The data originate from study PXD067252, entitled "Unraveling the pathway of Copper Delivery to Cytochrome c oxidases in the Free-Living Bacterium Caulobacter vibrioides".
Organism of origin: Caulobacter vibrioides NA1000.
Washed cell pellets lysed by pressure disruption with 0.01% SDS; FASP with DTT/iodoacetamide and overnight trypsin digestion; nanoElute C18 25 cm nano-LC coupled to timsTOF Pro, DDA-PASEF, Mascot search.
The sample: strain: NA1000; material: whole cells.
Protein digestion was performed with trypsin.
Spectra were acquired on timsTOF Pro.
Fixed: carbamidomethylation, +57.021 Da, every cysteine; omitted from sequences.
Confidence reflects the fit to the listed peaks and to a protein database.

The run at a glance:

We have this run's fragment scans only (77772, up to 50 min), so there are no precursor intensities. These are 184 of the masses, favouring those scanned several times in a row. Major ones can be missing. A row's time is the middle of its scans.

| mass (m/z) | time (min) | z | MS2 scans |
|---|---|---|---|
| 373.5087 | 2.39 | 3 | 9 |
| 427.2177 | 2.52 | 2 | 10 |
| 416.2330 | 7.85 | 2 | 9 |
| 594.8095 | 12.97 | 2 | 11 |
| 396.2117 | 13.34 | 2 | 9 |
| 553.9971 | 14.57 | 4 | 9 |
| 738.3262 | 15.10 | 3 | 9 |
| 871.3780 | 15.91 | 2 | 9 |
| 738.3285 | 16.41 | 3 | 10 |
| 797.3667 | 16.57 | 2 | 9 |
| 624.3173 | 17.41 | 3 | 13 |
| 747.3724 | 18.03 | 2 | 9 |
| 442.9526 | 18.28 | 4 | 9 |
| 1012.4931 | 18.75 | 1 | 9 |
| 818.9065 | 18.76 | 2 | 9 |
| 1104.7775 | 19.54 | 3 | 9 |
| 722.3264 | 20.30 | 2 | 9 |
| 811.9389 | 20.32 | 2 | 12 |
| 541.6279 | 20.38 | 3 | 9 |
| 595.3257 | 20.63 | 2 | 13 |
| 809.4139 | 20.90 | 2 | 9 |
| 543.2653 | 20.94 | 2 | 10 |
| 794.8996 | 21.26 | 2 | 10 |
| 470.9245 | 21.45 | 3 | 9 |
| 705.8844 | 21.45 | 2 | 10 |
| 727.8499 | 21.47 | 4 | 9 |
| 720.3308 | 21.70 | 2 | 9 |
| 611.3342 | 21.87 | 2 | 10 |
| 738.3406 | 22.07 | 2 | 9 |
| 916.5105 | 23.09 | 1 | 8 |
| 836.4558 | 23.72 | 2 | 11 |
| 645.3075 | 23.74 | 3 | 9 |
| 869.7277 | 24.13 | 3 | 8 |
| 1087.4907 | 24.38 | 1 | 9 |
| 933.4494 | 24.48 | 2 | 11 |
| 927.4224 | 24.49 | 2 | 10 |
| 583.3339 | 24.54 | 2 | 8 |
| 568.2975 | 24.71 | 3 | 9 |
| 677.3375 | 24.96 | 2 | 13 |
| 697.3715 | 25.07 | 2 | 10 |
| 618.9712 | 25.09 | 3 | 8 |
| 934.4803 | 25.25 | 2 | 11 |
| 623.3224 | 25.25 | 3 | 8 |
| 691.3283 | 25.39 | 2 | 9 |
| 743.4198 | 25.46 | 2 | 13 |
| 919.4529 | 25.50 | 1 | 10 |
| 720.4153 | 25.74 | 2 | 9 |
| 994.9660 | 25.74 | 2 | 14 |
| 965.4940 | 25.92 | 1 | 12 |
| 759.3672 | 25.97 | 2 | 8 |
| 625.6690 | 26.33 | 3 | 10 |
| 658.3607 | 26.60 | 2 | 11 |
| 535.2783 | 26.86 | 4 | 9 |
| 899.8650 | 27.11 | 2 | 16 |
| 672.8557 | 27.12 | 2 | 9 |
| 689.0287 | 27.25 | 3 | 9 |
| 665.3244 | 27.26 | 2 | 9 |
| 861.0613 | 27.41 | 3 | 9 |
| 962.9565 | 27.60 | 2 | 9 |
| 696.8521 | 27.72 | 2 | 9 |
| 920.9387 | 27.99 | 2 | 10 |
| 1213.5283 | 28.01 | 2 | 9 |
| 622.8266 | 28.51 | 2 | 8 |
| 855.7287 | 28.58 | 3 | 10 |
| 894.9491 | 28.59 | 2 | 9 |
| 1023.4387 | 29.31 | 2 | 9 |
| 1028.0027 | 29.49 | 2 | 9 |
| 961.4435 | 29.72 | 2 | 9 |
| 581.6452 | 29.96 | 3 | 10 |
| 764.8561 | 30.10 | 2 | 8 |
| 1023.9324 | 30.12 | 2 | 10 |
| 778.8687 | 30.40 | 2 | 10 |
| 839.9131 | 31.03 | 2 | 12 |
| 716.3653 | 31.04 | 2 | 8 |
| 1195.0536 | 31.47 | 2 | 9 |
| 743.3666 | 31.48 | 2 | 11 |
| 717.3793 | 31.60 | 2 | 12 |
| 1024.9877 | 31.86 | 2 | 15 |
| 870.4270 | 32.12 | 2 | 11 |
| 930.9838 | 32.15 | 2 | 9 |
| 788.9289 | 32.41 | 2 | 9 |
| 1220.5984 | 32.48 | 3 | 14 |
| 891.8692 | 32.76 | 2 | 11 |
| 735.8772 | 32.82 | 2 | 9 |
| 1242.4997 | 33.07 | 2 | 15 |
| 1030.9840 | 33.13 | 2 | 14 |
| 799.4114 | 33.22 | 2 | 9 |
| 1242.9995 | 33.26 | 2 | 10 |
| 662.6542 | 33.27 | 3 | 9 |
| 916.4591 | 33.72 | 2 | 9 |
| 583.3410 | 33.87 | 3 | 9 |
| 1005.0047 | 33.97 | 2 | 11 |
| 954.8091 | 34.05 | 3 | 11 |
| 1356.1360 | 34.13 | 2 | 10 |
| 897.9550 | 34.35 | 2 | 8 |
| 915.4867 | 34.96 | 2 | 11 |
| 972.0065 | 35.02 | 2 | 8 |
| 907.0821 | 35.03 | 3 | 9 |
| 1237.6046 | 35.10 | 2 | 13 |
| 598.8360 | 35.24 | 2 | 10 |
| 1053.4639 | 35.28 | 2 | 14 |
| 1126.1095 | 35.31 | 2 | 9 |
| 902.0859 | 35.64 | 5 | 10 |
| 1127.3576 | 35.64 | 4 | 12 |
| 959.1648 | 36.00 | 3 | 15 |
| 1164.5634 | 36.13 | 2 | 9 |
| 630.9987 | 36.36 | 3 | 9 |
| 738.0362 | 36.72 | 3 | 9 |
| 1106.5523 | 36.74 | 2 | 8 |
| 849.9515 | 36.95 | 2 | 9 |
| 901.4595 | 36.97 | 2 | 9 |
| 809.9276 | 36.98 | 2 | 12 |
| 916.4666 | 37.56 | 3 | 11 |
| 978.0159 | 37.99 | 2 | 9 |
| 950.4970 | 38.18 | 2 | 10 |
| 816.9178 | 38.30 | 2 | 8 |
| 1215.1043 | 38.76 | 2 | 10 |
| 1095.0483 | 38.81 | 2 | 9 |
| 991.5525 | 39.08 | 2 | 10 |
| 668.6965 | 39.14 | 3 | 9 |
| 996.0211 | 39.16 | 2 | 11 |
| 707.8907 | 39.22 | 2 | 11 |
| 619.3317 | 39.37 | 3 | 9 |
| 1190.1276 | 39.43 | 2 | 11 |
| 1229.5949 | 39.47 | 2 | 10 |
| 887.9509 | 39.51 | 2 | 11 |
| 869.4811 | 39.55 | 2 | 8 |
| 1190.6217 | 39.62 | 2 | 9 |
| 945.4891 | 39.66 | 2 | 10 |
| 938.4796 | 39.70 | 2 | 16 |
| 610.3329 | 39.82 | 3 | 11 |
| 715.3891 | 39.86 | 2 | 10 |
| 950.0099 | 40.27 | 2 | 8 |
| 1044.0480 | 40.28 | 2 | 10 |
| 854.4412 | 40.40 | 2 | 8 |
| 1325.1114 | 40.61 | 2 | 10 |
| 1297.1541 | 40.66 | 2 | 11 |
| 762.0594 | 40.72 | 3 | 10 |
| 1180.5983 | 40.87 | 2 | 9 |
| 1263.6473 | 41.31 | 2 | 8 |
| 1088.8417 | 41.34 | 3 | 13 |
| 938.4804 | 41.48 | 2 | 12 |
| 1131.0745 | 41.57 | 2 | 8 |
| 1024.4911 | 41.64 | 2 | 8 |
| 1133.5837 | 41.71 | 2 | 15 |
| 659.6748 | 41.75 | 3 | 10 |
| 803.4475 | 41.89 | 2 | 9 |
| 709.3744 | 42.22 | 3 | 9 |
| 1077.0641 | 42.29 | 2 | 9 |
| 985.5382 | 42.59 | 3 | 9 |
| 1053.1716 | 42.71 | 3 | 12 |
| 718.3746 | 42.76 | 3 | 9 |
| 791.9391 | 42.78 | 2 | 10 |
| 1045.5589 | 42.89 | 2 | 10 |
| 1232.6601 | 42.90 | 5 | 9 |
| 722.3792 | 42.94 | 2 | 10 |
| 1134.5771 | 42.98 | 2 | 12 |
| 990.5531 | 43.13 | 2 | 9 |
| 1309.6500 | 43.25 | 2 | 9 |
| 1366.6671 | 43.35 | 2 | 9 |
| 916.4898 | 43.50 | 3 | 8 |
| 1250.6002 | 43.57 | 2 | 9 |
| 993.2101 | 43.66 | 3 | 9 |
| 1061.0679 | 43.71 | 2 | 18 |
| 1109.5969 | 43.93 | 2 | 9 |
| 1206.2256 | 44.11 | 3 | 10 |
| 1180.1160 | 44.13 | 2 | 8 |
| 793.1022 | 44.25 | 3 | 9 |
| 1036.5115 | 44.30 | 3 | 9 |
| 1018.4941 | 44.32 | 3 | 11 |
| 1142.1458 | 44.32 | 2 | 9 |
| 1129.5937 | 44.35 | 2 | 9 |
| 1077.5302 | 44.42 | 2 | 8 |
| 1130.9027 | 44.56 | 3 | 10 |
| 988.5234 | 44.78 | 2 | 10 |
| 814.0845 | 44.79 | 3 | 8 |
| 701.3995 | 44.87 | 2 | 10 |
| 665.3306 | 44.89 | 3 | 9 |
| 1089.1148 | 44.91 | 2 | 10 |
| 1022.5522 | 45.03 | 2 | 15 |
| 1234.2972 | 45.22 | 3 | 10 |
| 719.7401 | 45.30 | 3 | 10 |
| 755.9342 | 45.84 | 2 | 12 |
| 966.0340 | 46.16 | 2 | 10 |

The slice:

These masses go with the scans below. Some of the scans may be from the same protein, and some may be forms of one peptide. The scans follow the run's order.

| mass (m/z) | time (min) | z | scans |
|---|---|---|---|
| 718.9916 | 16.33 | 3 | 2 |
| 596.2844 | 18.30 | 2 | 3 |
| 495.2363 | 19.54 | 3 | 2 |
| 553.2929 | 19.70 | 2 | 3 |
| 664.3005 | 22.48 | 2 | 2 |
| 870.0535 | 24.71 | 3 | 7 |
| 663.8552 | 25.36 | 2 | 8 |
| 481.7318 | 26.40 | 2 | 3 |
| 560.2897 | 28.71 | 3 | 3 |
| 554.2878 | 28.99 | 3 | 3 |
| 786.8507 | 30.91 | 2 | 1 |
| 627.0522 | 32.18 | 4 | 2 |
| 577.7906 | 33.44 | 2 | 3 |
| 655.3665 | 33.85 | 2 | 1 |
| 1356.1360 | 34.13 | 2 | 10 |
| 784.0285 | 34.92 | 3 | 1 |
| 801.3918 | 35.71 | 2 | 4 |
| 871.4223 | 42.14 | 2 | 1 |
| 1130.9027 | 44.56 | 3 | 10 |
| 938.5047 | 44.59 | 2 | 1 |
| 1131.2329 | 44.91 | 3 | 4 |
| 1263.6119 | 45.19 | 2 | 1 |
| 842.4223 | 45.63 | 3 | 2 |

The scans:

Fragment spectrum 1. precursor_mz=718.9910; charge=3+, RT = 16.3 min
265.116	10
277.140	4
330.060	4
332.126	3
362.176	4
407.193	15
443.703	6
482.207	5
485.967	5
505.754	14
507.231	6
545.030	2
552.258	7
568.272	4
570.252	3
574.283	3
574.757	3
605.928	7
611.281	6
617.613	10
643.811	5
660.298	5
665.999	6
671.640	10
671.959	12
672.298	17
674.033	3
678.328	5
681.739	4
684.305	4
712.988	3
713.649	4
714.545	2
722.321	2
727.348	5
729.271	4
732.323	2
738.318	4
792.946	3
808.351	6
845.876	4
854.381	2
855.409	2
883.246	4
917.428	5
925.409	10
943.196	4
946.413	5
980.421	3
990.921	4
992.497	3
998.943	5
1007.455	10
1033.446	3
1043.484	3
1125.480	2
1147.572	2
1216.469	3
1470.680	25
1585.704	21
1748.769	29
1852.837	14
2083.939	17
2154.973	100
What each peak is:
407.193,b4
505.754,y8(2+)
568.272,y4
570.252,b5
574.283,y9(2+)
678.328,y11(2+)
712.988,precursor-H2O(3+)
925.409,y15(2+)
990.921,b17(2+)
992.497,y8-H2O
1033.446,y17-H2O(2+)
1147.572,y9
1470.680,y12
1585.704,y13
1748.769,y14
2083.939,y17
Match: AAYTYDDAHHRQTGEYTR, 0.99

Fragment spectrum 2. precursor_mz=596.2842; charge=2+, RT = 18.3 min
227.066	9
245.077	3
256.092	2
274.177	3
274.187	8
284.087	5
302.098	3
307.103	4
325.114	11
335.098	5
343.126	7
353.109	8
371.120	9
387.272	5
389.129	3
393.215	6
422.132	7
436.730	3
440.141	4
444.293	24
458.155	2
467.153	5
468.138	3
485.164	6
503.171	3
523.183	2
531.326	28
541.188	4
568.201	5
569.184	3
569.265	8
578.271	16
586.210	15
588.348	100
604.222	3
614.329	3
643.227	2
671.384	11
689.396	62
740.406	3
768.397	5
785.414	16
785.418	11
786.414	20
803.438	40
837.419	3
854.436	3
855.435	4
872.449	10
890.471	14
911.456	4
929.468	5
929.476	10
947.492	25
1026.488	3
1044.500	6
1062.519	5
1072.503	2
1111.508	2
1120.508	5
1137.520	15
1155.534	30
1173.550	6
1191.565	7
What each peak is:
227.066,b2-H2O
245.077,b2
274.187,y2
284.087,b3-H2O
302.098,b3
371.120,b4-H2O
387.272,y3
389.129,b4
393.215,y8-H2O(2+)
436.730,y9-H2O(2+)
444.293,y4
485.164,b5-H2O
503.171,b5
531.326,y5
586.210,b6-H2O
588.348,y6
604.222,b6
643.227,b7-H2O
671.384,y7-H2O
689.396,y7
786.414,y8-NH3
803.438,y8
890.471,y9
929.476,y10-H2O
947.492,y10
1044.500,y11-H2O
1062.519,y11
1191.565,precursor
Match: EDGSNTGSGLVR, 0.99

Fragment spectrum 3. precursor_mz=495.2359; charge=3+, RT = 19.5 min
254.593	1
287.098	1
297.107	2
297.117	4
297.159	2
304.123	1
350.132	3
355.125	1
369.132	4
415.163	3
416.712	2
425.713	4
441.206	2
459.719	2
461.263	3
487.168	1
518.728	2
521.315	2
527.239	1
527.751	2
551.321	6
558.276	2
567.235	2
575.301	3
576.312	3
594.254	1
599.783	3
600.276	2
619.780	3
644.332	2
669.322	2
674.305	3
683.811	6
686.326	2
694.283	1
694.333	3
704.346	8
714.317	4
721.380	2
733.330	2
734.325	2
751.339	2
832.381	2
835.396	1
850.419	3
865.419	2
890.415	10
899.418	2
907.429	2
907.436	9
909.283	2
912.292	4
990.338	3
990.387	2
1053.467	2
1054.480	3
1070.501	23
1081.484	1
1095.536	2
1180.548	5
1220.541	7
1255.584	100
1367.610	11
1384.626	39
What each peak is:
350.132,internal-YGE
416.712,y6-H2O(2+)
425.713,y6(2+)
461.263,y3-NH3
527.239,y8-NH3(2+)
575.301,y4-NH3
599.783,y9(2+)
619.780,y10-NH3(2+)
683.811,y11-H2O(2+)
704.346,y5-NH3
721.380,y5
850.419,y6
890.415,y7-NH3
907.436,y7
1053.467,y8-NH3
1070.501,y8
1180.548,y9-H2O
1255.584,y10
1367.610,y11-NH3
1384.626,y11
Match: VEGQYGEENFRR, 0.99

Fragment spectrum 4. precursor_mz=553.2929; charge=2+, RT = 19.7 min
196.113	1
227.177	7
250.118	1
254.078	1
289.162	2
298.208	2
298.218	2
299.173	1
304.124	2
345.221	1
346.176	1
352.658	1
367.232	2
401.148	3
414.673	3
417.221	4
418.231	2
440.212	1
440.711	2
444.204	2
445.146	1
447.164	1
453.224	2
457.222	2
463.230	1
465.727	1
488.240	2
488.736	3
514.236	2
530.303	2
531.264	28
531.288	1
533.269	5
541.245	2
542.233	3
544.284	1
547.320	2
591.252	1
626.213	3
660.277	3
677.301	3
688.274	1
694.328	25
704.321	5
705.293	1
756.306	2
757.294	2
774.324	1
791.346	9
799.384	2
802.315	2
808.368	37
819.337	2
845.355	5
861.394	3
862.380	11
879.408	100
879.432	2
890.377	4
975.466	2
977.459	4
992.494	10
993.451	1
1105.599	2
What each peak is:
227.177,b2
289.162,y2
299.173,internal-IAN
417.221,y3
440.212,y7(2+)
488.240,y8-NH3(2+)
514.236,y4-NH3
531.264,y4
544.284,precursor-H2O(2+)
677.301,y5-NH3
694.328,y5
791.346,y6-NH3
808.368,y6
862.380,y7-NH3
879.408,y7
975.466,y8-NH3
992.494,y8
Match: LIANYNQNR, 0.99

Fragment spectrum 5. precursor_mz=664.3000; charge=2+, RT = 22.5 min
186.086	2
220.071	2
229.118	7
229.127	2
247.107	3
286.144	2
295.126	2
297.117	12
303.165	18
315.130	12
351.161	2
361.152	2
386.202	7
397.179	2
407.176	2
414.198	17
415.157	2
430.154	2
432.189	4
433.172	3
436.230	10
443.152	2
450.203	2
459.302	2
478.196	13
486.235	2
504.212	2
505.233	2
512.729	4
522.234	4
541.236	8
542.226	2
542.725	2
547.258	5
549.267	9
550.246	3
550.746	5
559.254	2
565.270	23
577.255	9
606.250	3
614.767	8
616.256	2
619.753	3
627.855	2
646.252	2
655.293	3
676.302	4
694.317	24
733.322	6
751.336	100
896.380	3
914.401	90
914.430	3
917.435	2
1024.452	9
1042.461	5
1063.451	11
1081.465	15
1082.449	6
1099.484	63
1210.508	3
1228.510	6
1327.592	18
Against scan 3, the neutral mass is about 156.10 Da lighter. Moved by the same mass: that scan's y5 to 565.270 (y4 here), y6 to 694.317 (y5 here), y7 to 751.336 (y6 here), y8 to 914.401 (y7 here), y10 to 1099.484 (y9 here).
What each peak is:
186.086,internal-GQ
229.118,b2
286.144,b3
297.117,internal-EGQ-H2O
315.130,internal-EGQ
386.202,a4
397.179,b4-NH3
414.198,b4
430.154,internal-GEEN
436.230,y3
478.196,internal-EGQY
512.729,y8-H2O(2+)
541.236,y9-H2O(2+)
547.258,y4-H2O
549.267,a5
550.246,y9(2+)
559.254,b5-H2O
565.270,y4
577.255,b5
606.250,y10-NH3(2+)
614.767,y10(2+)
655.293,precursor-H2O(2+)
676.302,y5-H2O
694.317,y5
733.322,y6-H2O
751.336,y6
896.380,y7-H2O
914.401,y7
1024.452,y8-H2O
1042.461,y8
1081.465,y9-H2O
1082.449,y9-NH3
1099.484,y9
1210.508,y10-H2O
1228.510,y10
1327.592,precursor
Match: VEGQYGEENFR, 0.99

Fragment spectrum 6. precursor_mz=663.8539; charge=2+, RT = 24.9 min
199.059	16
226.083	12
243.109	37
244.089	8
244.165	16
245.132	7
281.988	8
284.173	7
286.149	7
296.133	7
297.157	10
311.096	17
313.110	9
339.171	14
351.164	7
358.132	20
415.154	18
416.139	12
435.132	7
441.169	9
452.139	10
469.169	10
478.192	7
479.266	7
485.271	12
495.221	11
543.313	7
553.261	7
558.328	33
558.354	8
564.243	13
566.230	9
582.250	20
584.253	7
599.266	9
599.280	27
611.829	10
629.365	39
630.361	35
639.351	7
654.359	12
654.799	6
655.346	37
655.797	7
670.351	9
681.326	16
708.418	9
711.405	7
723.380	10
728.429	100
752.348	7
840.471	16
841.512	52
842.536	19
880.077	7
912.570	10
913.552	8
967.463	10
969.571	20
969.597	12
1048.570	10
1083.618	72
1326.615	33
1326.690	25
What each peak is:
226.083,b2-NH3
243.109,b2
244.165,y2
358.132,b3
415.154,b4
469.169,b5-NH3
558.328,y5
582.250,b6-NH3
599.280,b6
629.365,y6
655.346,precursor-NH3(2+)
681.326,b7-NH3
711.405,y7-NH3
728.429,y7
752.348,b8-NH3
841.512,y8
967.463,b10-NH3
969.571,y10
Match: NQN[+0.9840]GAIVAQSVPK, 0.75; alternatively NQ[+0.9840]NGAIVAQSVPK, 0.15; alternatively N[+0.9840]QNGAIVAQSVPK, 0.05

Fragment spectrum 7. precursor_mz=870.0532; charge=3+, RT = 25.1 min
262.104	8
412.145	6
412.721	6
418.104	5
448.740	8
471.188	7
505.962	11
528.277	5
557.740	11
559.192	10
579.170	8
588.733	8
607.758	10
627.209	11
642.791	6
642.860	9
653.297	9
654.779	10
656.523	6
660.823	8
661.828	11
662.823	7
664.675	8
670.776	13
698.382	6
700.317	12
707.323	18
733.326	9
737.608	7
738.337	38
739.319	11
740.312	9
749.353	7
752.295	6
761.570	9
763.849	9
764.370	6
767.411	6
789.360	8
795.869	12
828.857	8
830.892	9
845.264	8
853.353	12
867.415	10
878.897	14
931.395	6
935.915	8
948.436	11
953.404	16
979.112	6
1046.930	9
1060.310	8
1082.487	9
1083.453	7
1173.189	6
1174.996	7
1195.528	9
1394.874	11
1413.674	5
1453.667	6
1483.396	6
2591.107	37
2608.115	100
What each peak is:
559.192,b5-H2O
642.791,b13(2+)
738.337,y6
763.849,b15(2+)
878.897,b17(2+)
931.395,b8
935.915,b18(2+)
953.404,y8
1195.528,y10
Match: EDTCARPTPGAGAQ[+0.9840]IETNPGNCYK, 0.65; alternatively EDTCARPTPGAGAQIETN[+0.9840]PGNCYK, 0.10

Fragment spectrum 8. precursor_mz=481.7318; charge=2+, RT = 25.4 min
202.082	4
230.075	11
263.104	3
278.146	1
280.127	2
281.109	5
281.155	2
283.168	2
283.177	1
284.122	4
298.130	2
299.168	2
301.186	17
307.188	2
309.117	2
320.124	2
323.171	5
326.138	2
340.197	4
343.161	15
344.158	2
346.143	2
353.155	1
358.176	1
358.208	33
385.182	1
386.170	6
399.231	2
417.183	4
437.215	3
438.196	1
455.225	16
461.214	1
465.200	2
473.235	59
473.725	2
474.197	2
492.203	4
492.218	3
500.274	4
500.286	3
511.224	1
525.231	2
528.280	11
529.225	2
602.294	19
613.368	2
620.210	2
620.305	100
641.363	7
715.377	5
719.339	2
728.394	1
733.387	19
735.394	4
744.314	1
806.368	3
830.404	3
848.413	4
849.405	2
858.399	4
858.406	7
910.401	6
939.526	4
What each peak is:
202.082,a2
230.075,b2
263.104,internal-FN[+0.9840]
283.177,y3-H2O
301.186,y3
320.124,internal-FN[+0.9840]G
326.138,b3-NH3
340.197,y4-H2O
343.161,b3
358.208,y4
473.235,y5
620.305,y6
733.387,y7
830.404,y8-H2O
848.413,y8
Match: NDIFN[+0.9840]GPGK, 0.99

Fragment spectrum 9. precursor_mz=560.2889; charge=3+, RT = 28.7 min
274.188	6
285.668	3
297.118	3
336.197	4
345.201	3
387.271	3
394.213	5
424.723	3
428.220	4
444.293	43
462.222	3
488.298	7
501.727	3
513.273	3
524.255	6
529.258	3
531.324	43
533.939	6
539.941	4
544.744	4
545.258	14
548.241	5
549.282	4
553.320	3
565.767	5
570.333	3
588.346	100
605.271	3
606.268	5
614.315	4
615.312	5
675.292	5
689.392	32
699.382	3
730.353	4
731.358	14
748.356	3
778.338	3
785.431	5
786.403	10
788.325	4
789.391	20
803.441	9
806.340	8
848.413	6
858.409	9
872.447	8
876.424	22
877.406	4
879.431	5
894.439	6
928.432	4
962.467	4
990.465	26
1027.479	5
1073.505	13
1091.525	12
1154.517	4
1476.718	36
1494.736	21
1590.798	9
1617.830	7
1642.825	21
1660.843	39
Relative to scan 2, the neutral mass is about 487.29 Da heavier. The peaks in common include scan 2's y2, y3, y4, y5, y6, y7 and y8. Shifted by that mass: that scan's b3 to 789.391 (b7 here), b4 to 876.424 (b8 here), b5 to 990.465 (b9 here), b6 to 1091.525 (b10 here).
What each peak is:
274.188,y2
285.668,y6-H2O(2+)
336.197,y7-H2O(2+)
345.201,y7(2+)
387.271,y3
444.293,y4
488.298,b4
531.324,y5
565.767,b11-H2O(2+)
570.333,y6-H2O
588.346,y6
689.392,y7
785.431,y8-H2O
786.403,y8-NH3
789.391,b7
803.441,y8
858.409,b8-H2O
876.424,b8
962.467,a9
990.465,b9
1073.505,b10-H2O
1091.525,b10
1476.718,y14-H2O
1494.736,y14
1590.798,y15-NH3
Match: ALFREDGSNTGSGLVR, 0.99

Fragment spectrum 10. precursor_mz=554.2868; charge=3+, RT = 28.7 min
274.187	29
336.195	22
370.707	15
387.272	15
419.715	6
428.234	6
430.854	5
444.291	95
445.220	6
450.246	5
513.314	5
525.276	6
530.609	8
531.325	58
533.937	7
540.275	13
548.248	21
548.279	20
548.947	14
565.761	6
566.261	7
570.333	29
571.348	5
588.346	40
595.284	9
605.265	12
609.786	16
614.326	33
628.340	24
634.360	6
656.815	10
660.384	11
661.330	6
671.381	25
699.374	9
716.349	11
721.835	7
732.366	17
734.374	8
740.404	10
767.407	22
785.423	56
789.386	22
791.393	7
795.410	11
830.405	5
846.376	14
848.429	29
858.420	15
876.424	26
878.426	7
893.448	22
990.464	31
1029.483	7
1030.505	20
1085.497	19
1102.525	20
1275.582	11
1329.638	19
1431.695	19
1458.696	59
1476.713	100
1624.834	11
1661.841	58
What each peak is: nothing assigned
Match: unidentified

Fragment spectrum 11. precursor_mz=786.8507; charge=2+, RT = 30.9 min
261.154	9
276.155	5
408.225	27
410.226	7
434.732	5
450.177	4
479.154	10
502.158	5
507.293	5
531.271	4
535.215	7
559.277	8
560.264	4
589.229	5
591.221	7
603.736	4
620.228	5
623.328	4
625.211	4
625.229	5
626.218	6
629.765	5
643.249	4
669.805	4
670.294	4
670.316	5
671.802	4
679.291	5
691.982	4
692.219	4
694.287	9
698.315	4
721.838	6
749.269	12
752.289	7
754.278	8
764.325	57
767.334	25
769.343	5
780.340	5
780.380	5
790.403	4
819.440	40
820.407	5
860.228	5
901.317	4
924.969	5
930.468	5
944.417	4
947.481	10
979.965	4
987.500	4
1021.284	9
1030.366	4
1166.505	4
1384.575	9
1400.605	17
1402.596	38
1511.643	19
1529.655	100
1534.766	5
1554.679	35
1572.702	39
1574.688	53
What each peak is:
261.154,y3
408.225,y4
410.226,y8(2+)
507.293,y5
626.218,b5
669.805,y12(2+)
754.278,b6
819.440,y8
930.468,y9-NH3
947.481,y9
1572.702,precursor
Match: FSQ[+0.9840]DM[+15.9949]QPTNVFGGK, 0.55; alternatively FSQDM[+15.9949]Q[+0.9840]PTNVFGGK, 0.10

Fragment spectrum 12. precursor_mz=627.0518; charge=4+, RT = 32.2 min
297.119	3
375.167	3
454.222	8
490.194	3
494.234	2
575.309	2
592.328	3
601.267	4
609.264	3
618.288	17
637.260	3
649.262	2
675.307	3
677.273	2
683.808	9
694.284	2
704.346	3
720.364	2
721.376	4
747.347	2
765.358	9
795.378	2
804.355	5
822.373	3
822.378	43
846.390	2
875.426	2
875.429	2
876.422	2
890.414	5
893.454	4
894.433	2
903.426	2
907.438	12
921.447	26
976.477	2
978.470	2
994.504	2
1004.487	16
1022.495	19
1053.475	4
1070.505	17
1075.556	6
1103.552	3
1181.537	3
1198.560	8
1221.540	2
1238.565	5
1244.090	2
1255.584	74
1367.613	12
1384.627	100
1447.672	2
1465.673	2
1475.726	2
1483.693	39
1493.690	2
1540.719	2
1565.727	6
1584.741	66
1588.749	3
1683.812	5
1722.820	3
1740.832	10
Relative to scan 3, this peptide measures about 1021.49 Da heavier. Shared peaks include scan 3's y5, y7, y8, y10 and y11.
What each peak is:
375.167,internal-PYN
454.222,y7(2+)
490.194,internal-PYND
575.309,y4-NH3
592.328,y4
601.267,b5-NH3
618.288,b5
637.260,internal-PYNDF
683.808,y11-H2O(2+)
694.284,internal-PYNDFG
704.346,y5-NH3
721.376,y5
747.347,b6-H2O
765.358,b6
822.378,b7
890.414,y7-NH3
893.454,a8
907.438,y7
921.447,b8
994.504,a9
1004.487,b9-H2O
1022.495,b9
1053.475,y8-NH3
1070.505,y8
1103.552,b10-H2O
1181.537,y9-NH3
1198.560,y9
1238.565,y10-NH3
1255.584,y10
1384.627,y11
1465.673,y12-H2O
1483.693,y12
1584.741,y13
1683.812,y14
1722.820,y15-H2O
1740.832,y15
Match: KPYNDFGVTVEGQYGEENFRR, 0.99

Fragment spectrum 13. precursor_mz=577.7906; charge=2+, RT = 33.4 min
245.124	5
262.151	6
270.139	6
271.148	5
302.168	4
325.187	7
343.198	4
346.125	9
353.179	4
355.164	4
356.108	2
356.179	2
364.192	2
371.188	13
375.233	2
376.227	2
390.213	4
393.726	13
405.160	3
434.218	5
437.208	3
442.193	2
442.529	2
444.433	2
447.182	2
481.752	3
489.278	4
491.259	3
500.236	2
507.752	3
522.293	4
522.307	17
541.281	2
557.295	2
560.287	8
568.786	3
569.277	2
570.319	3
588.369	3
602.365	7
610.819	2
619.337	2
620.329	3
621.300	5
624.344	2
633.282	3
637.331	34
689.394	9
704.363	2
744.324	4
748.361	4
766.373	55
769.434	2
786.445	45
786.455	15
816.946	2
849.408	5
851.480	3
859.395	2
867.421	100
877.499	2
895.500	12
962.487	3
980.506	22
What each peak is:
245.124,y2-NH3
262.151,y2
346.125,internal-TQ[+0.9840]D
375.233,y3
434.218,y7(2+)
481.752,y8-H2O(2+)
500.236,b5-H2O
522.307,y4
568.786,precursor-H2O(2+)
569.277,precursor-NH3(2+)
637.331,y5
748.361,y6-H2O
766.373,y6
849.408,y7-H2O
867.421,y7
962.487,y8-H2O
980.506,y8
Match: SSITQ[+0.9840]DFISR, 0.99

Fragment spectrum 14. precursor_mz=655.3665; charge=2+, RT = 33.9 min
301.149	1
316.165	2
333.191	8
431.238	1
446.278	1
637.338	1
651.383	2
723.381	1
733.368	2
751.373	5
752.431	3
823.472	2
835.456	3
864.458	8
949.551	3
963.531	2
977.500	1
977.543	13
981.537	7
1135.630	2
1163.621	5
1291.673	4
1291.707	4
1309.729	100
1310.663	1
What each peak is:
316.165,y2-NH3
333.191,y2
446.278,y3
723.381,a7
733.368,b7-H2O
751.373,b7
864.458,b8
949.551,a9
977.543,b9
1135.630,a10
1163.621,b10
1309.729,precursor
Match: RYGVTSSLIWK, 0.90

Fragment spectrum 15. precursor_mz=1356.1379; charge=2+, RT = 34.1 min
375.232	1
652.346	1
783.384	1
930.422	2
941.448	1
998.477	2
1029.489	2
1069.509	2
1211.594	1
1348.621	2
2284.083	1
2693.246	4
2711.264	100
What each peak is:
375.232,y3
652.346,y5
783.384,y6
930.422,b9
941.448,y8
998.477,y9
1029.489,b10
1069.509,y10
1211.594,y12
2284.083,y23
2711.264,precursor
Match: VDVNQGTTDVDSPTAAAAGGTMNYVTR, 0.90

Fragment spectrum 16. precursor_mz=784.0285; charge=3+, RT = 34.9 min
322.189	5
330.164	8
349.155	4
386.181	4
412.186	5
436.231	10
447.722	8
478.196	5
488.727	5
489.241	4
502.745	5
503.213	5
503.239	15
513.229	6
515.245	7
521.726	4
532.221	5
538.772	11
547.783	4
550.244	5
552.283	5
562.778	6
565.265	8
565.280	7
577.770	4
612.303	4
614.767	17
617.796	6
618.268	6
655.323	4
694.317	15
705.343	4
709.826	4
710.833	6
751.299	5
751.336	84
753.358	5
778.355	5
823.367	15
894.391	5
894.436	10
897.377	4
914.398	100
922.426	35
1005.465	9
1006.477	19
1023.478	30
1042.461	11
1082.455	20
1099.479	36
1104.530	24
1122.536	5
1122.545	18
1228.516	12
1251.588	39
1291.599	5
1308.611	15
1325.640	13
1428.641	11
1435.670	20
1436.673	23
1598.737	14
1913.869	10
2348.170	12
Relative to scan 5, this peptide measures about 1022.48 Da heavier. The peaks in common include scan 5's y5, y6, y7, y8, y9, y9(2+), y10 and y10(2+). Moved by the same mass: scan 5's b2 to 1251.588 (b11 here), b3 to 1308.611 (b12 here), b4 to 1436.673 (b13 here).
What each peak is:
322.189,y2
330.164,internal-TVE
412.186,b7(2+)
436.231,y3
478.196,internal-EGQY
503.239,b9-H2O(2+)
521.726,y8(2+)
550.244,y9(2+)
565.280,y4
614.767,y10(2+)
694.317,y5
709.826,b13-H2O(2+)
751.336,y6
778.355,precursor-NH3(3+)
823.367,b7
894.436,a8
897.377,y7-NH3
914.398,y7
922.426,b8
1005.465,b9-H2O
1023.478,b9
1042.461,y8
1082.455,y9-NH3
1099.479,y9
1104.530,b10-H2O
1122.545,b10
1228.516,y10
1251.588,b11
1291.599,b12-NH3
1308.611,b12
1428.641,y12
1436.673,b13
Match: KPYN[+0.9840]DFGVTVEGQYGEENFR, 0.90

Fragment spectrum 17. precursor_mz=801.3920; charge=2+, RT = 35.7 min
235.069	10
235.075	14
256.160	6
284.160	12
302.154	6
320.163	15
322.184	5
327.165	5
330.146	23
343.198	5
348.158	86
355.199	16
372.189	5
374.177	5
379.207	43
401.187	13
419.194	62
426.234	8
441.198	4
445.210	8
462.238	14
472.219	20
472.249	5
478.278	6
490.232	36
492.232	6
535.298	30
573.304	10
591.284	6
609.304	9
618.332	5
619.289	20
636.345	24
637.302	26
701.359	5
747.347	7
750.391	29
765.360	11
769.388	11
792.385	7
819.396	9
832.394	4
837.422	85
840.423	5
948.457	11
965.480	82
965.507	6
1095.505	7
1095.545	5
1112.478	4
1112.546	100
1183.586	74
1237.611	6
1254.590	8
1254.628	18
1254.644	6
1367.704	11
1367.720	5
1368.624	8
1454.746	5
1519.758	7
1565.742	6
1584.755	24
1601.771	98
What each peak is:
235.075,b2
284.160,b3-CH4SO
320.163,a3
322.184,y2
330.146,b3-H2O
343.198,internal-SLAA
348.158,b3
355.199,b4-CH4SO
372.189,internal-NTGV
379.207,y3
401.187,b4-H2O
419.194,b4
426.234,b5-CH4SO
462.238,a5
472.219,b5-H2O
478.278,y4
490.232,b5
535.298,y5
573.304,b6-CH4SO
609.304,a6
618.332,y6-H2O
619.289,b6-H2O
636.345,y6
637.302,b6
701.359,b7-CH4SO
747.347,b7-H2O
750.391,y7
765.360,b7
769.388,precursor-CH4SO(2+)
792.385,precursor-H2O(2+)
837.422,y8
948.457,y9-NH3
965.480,y9
1112.546,y10
1183.586,y11
1254.628,y12
1367.704,y13
1454.746,y14
1601.771,precursor
Match: M[+15.9949]SLAAFQSNTGVGFR, 0.99

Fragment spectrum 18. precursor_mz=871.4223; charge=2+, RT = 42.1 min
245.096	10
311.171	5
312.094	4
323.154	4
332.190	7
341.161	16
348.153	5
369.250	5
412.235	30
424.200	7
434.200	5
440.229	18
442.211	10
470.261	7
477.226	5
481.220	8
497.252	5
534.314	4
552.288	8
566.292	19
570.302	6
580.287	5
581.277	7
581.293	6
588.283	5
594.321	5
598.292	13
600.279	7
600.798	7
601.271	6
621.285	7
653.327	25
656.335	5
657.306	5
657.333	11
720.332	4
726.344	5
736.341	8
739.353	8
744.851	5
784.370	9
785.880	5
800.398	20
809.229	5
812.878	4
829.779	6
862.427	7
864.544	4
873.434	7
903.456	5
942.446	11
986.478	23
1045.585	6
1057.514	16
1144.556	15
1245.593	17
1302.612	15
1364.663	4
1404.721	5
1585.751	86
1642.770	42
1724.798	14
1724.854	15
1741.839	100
What each peak is:
332.190,y3
341.161,internal-GPW
412.235,a4
440.229,b4
442.211,internal-PWGT
497.252,b5
566.292,y5
570.302,a6
580.287,b6-H2O
598.292,b6
600.279,internal-PWGTSA
653.327,y6
736.341,y13-NH3(2+)
744.851,y13(2+)
784.370,y14-H2O(2+)
800.398,y7
812.878,y15-H2O(2+)
862.427,precursor-H2O(2+)
942.446,b9
986.478,y8
1057.514,y9
1144.556,y10
1245.593,y11
1302.612,y12
1585.751,y14
1642.770,y15
1741.839,precursor
Match: VGPWGTSAWFSYANAK, 0.99

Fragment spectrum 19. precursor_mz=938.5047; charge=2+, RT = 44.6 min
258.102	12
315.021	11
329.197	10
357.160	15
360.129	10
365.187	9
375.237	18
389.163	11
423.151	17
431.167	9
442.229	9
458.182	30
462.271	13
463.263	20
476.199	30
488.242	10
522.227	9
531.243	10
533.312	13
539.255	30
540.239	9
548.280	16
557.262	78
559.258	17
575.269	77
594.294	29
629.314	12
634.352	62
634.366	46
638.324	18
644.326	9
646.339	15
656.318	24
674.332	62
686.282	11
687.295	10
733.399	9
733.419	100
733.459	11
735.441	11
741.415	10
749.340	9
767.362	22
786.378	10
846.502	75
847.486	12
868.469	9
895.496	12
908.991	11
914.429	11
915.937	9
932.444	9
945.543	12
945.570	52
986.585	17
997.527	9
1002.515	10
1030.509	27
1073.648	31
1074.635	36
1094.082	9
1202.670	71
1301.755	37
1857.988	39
What each peak is:
375.237,y3
458.182,b5-H2O
462.271,y4
476.199,b5
533.312,y5
557.262,b6-H2O
575.269,b6
634.352,y6
646.339,a7
656.318,b7-H2O
674.332,b7
733.419,y7
846.502,y8
945.570,y9
1002.515,a10
1030.509,b10
1073.648,y10
1202.670,y11
1301.755,y12
Match: STGTEVVEQVIVTASTVR, 0.99

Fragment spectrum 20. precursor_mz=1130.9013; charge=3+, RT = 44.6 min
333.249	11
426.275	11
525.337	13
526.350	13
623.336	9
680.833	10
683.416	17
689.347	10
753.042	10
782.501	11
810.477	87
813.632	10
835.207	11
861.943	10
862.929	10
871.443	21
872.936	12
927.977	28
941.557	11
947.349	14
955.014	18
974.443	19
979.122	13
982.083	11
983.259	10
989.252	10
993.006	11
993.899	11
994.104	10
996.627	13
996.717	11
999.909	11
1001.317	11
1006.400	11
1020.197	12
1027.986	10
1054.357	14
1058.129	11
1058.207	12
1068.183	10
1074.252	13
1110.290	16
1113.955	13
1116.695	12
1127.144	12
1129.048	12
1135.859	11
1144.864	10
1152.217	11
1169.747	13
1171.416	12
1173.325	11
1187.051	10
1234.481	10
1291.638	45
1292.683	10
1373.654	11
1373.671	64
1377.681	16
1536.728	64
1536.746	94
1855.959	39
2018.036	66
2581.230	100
What each peak is:
426.275,internal-ALLQ
525.337,b5
623.336,b6-NH3
810.477,b8
1027.986,y18(2+)
1129.048,y20(2+)
1373.671,y12
1536.728,y13
2018.036,b19
2581.230,y23
Match: VALLQDGIPLNDSGNYAIYPNQQMDSELIAK, 0.60

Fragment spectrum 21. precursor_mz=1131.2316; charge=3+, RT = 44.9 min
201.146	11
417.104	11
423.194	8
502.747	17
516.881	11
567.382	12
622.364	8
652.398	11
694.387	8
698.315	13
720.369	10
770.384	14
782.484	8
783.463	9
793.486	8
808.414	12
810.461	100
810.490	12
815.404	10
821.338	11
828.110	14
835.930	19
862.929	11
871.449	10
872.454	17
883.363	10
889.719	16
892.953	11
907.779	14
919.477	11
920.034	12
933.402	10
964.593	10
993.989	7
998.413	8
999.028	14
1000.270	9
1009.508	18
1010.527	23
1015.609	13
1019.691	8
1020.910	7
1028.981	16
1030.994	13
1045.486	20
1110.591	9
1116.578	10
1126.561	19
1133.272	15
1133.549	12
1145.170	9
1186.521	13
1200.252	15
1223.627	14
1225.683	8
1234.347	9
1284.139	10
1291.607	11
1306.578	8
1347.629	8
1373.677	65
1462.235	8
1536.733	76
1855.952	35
What each peak is: nothing assigned
Match: none found

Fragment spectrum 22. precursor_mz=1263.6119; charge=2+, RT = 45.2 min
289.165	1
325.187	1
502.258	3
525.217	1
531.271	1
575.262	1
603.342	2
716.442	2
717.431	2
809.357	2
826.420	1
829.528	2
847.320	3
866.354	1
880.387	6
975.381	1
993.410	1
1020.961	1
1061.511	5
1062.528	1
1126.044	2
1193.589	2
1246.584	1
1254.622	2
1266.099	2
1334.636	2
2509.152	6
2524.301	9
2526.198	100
What each peak is:
289.165,y2
502.258,b4
531.271,y4
809.357,y6
880.387,y7
1061.511,y19(2+)
1193.589,y10
1254.622,precursor-H2O(2+)
Match: IYQPIGDNGDFISLIAN[+0.9840]YNQNR, 0.65; alternatively IYQPIGDNGDFISLIANYN[+0.9840]QNR, 0.10; alternatively IYQPIGDNGDFISLIANYNQ[+0.9840]NR, 0.10

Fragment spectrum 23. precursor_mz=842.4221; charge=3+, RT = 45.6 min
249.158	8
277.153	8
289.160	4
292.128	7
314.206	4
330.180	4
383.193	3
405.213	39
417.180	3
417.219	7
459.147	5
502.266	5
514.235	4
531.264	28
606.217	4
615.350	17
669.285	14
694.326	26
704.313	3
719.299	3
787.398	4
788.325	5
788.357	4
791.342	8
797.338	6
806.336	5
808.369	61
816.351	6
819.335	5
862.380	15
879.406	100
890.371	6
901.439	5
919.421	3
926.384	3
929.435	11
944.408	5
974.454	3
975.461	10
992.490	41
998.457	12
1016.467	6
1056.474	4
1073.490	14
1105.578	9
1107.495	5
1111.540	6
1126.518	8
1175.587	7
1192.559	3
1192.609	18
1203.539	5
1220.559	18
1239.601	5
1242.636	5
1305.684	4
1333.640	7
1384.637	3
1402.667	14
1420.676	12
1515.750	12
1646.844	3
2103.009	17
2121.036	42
Compared with scan 4, this peptide measures about 1419.67 Da heavier. The peaks in common include scan 4's y2, y3, y4, y5, y6, y7 and y8. Moved by the same mass: that scan's b2 to 1646.844 (b15 here).
What each peak is:
249.158,a2
277.153,b2
289.160,y2
292.128,internal-YQ
314.206,internal-ISL
383.193,internal-PIGD
405.213,b3
417.219,y3
502.266,b4
514.235,y4-NH3
531.264,y4
615.350,b5
694.326,y5
787.398,b7
791.342,y6-NH3
808.369,y6
862.380,y7-NH3
879.406,y7
901.439,b8
975.461,y8-NH3
992.490,y8
1073.490,b10
1105.578,y9
1175.587,y10-NH3
1192.559,a11
1192.609,y10
1203.539,b11-NH3
1220.559,b11
1305.684,y11
1333.640,b12
1402.667,b13-H2O
1420.676,b13
1515.750,b14-H2O
1646.844,b15
2103.009,y19-H2O
2121.036,y19
Match: IYQPIGDNGDFISLIANYNQNR, 0.98

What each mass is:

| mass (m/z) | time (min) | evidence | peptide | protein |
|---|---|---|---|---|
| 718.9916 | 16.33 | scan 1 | AAYTYDDAHHRQTGEYTR | TonB-dependent receptor (A0A0H3C4Q2) |
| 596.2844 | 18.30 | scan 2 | EDGSNTGSGLVR | TonB-dependent receptor (A0A0H3C4Q2) |
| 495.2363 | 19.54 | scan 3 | VEGQYGEENFRR | TonB-dependent receptor (A0A0H3C4Q2) |
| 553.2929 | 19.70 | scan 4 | LIANYNQNR | TonB-dependent receptor (A0A0H3C4Q2) |
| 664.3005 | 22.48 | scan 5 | VEGQYGEENFR | TonB-dependent receptor (A0A0H3C4Q2) |
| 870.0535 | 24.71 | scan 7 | EDTCARPTPGAGAQ[+0.9840]IETNPGNCYK (uncertain) | TonB-dependent receptor (A0A0H3C4Q2), if the peptide is right |
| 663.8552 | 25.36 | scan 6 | NQN[+0.9840]GAIVAQSVPK (site uncertain) | TonB-dependent receptor (A0A0H3C4Q2) |
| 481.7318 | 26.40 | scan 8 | NDIFN[+0.9840]GPGK | TonB-dependent receptor (A0A0H3C4Q2) |
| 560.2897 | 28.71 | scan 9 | ALFREDGSNTGSGLVR | TonB-dependent receptor (A0A0H3C4Q2) |
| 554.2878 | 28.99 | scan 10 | unassigned | - |
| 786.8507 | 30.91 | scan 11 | FSQ[+0.9840]DM[+15.9949]QPTNVFGGK (uncertain) | TonB-dependent receptor (A0A0H3C4Q2), if the peptide is right |
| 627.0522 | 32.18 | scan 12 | KPYNDFGVTVEGQYGEENFRR | TonB-dependent receptor (A0A0H3C4Q2) |
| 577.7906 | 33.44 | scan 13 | SSITQ[+0.9840]DFISR | TonB-dependent receptor (A0A0H3C4Q2) |
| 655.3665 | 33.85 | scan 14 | RYGVTSSLIWK | TonB-dependent receptor (A0A0H3C4Q2) |
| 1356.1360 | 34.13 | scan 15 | VDVNQGTTDVDSPTAAAAGGTMNYVTR | TonB-dependent receptor (A0A0H3C4Q2) |
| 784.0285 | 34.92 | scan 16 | KPYN[+0.9840]DFGVTVEGQYGEENFR | TonB-dependent receptor (A0A0H3C4Q2) |
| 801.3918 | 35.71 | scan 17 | M[+15.9949]SLAAFQSNTGVGFR | TonB-dependent receptor (A0A0H3C4Q2) |
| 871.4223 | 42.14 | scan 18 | VGPWGTSAWFSYANAK | TonB-dependent receptor (A0A0H3C4Q2) |
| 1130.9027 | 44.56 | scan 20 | VALLQDGIPLNDSGNYAIYPNQQMDSELIAK (uncertain) | TonB-dependent receptor (A0A0H3C4Q2), if the peptide is right |
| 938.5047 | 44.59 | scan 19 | STGTEVVEQVIVTASTVR | TonB-dependent receptor (A0A0H3C4Q2) |
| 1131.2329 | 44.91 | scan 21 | unassigned | - |
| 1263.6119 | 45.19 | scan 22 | IYQPIGDNGDFISLIAN[+0.9840]YNQNR (site uncertain) | TonB-dependent receptor (A0A0H3C4Q2) |
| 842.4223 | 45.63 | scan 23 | IYQPIGDNGDFISLIANYNQNR | TonB-dependent receptor (A0A0H3C4Q2) |

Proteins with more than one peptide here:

- Scans 1, 2, 3, 4, 5, 6, 8, 9, 12, 13, 14, 15, 16, 17, 18, 19, 22 and 23: 17 peptides of TonB-dependent receptor (CCNA_00210, A0A0H3C4Q2). These scans cover residues 27-57, 60-69, 142-189, 199-223, 233-254, 261-275, 341-356, 388-398 and 407-424 of its 803 residues. Scans 7, 11 and 20 may belong here too.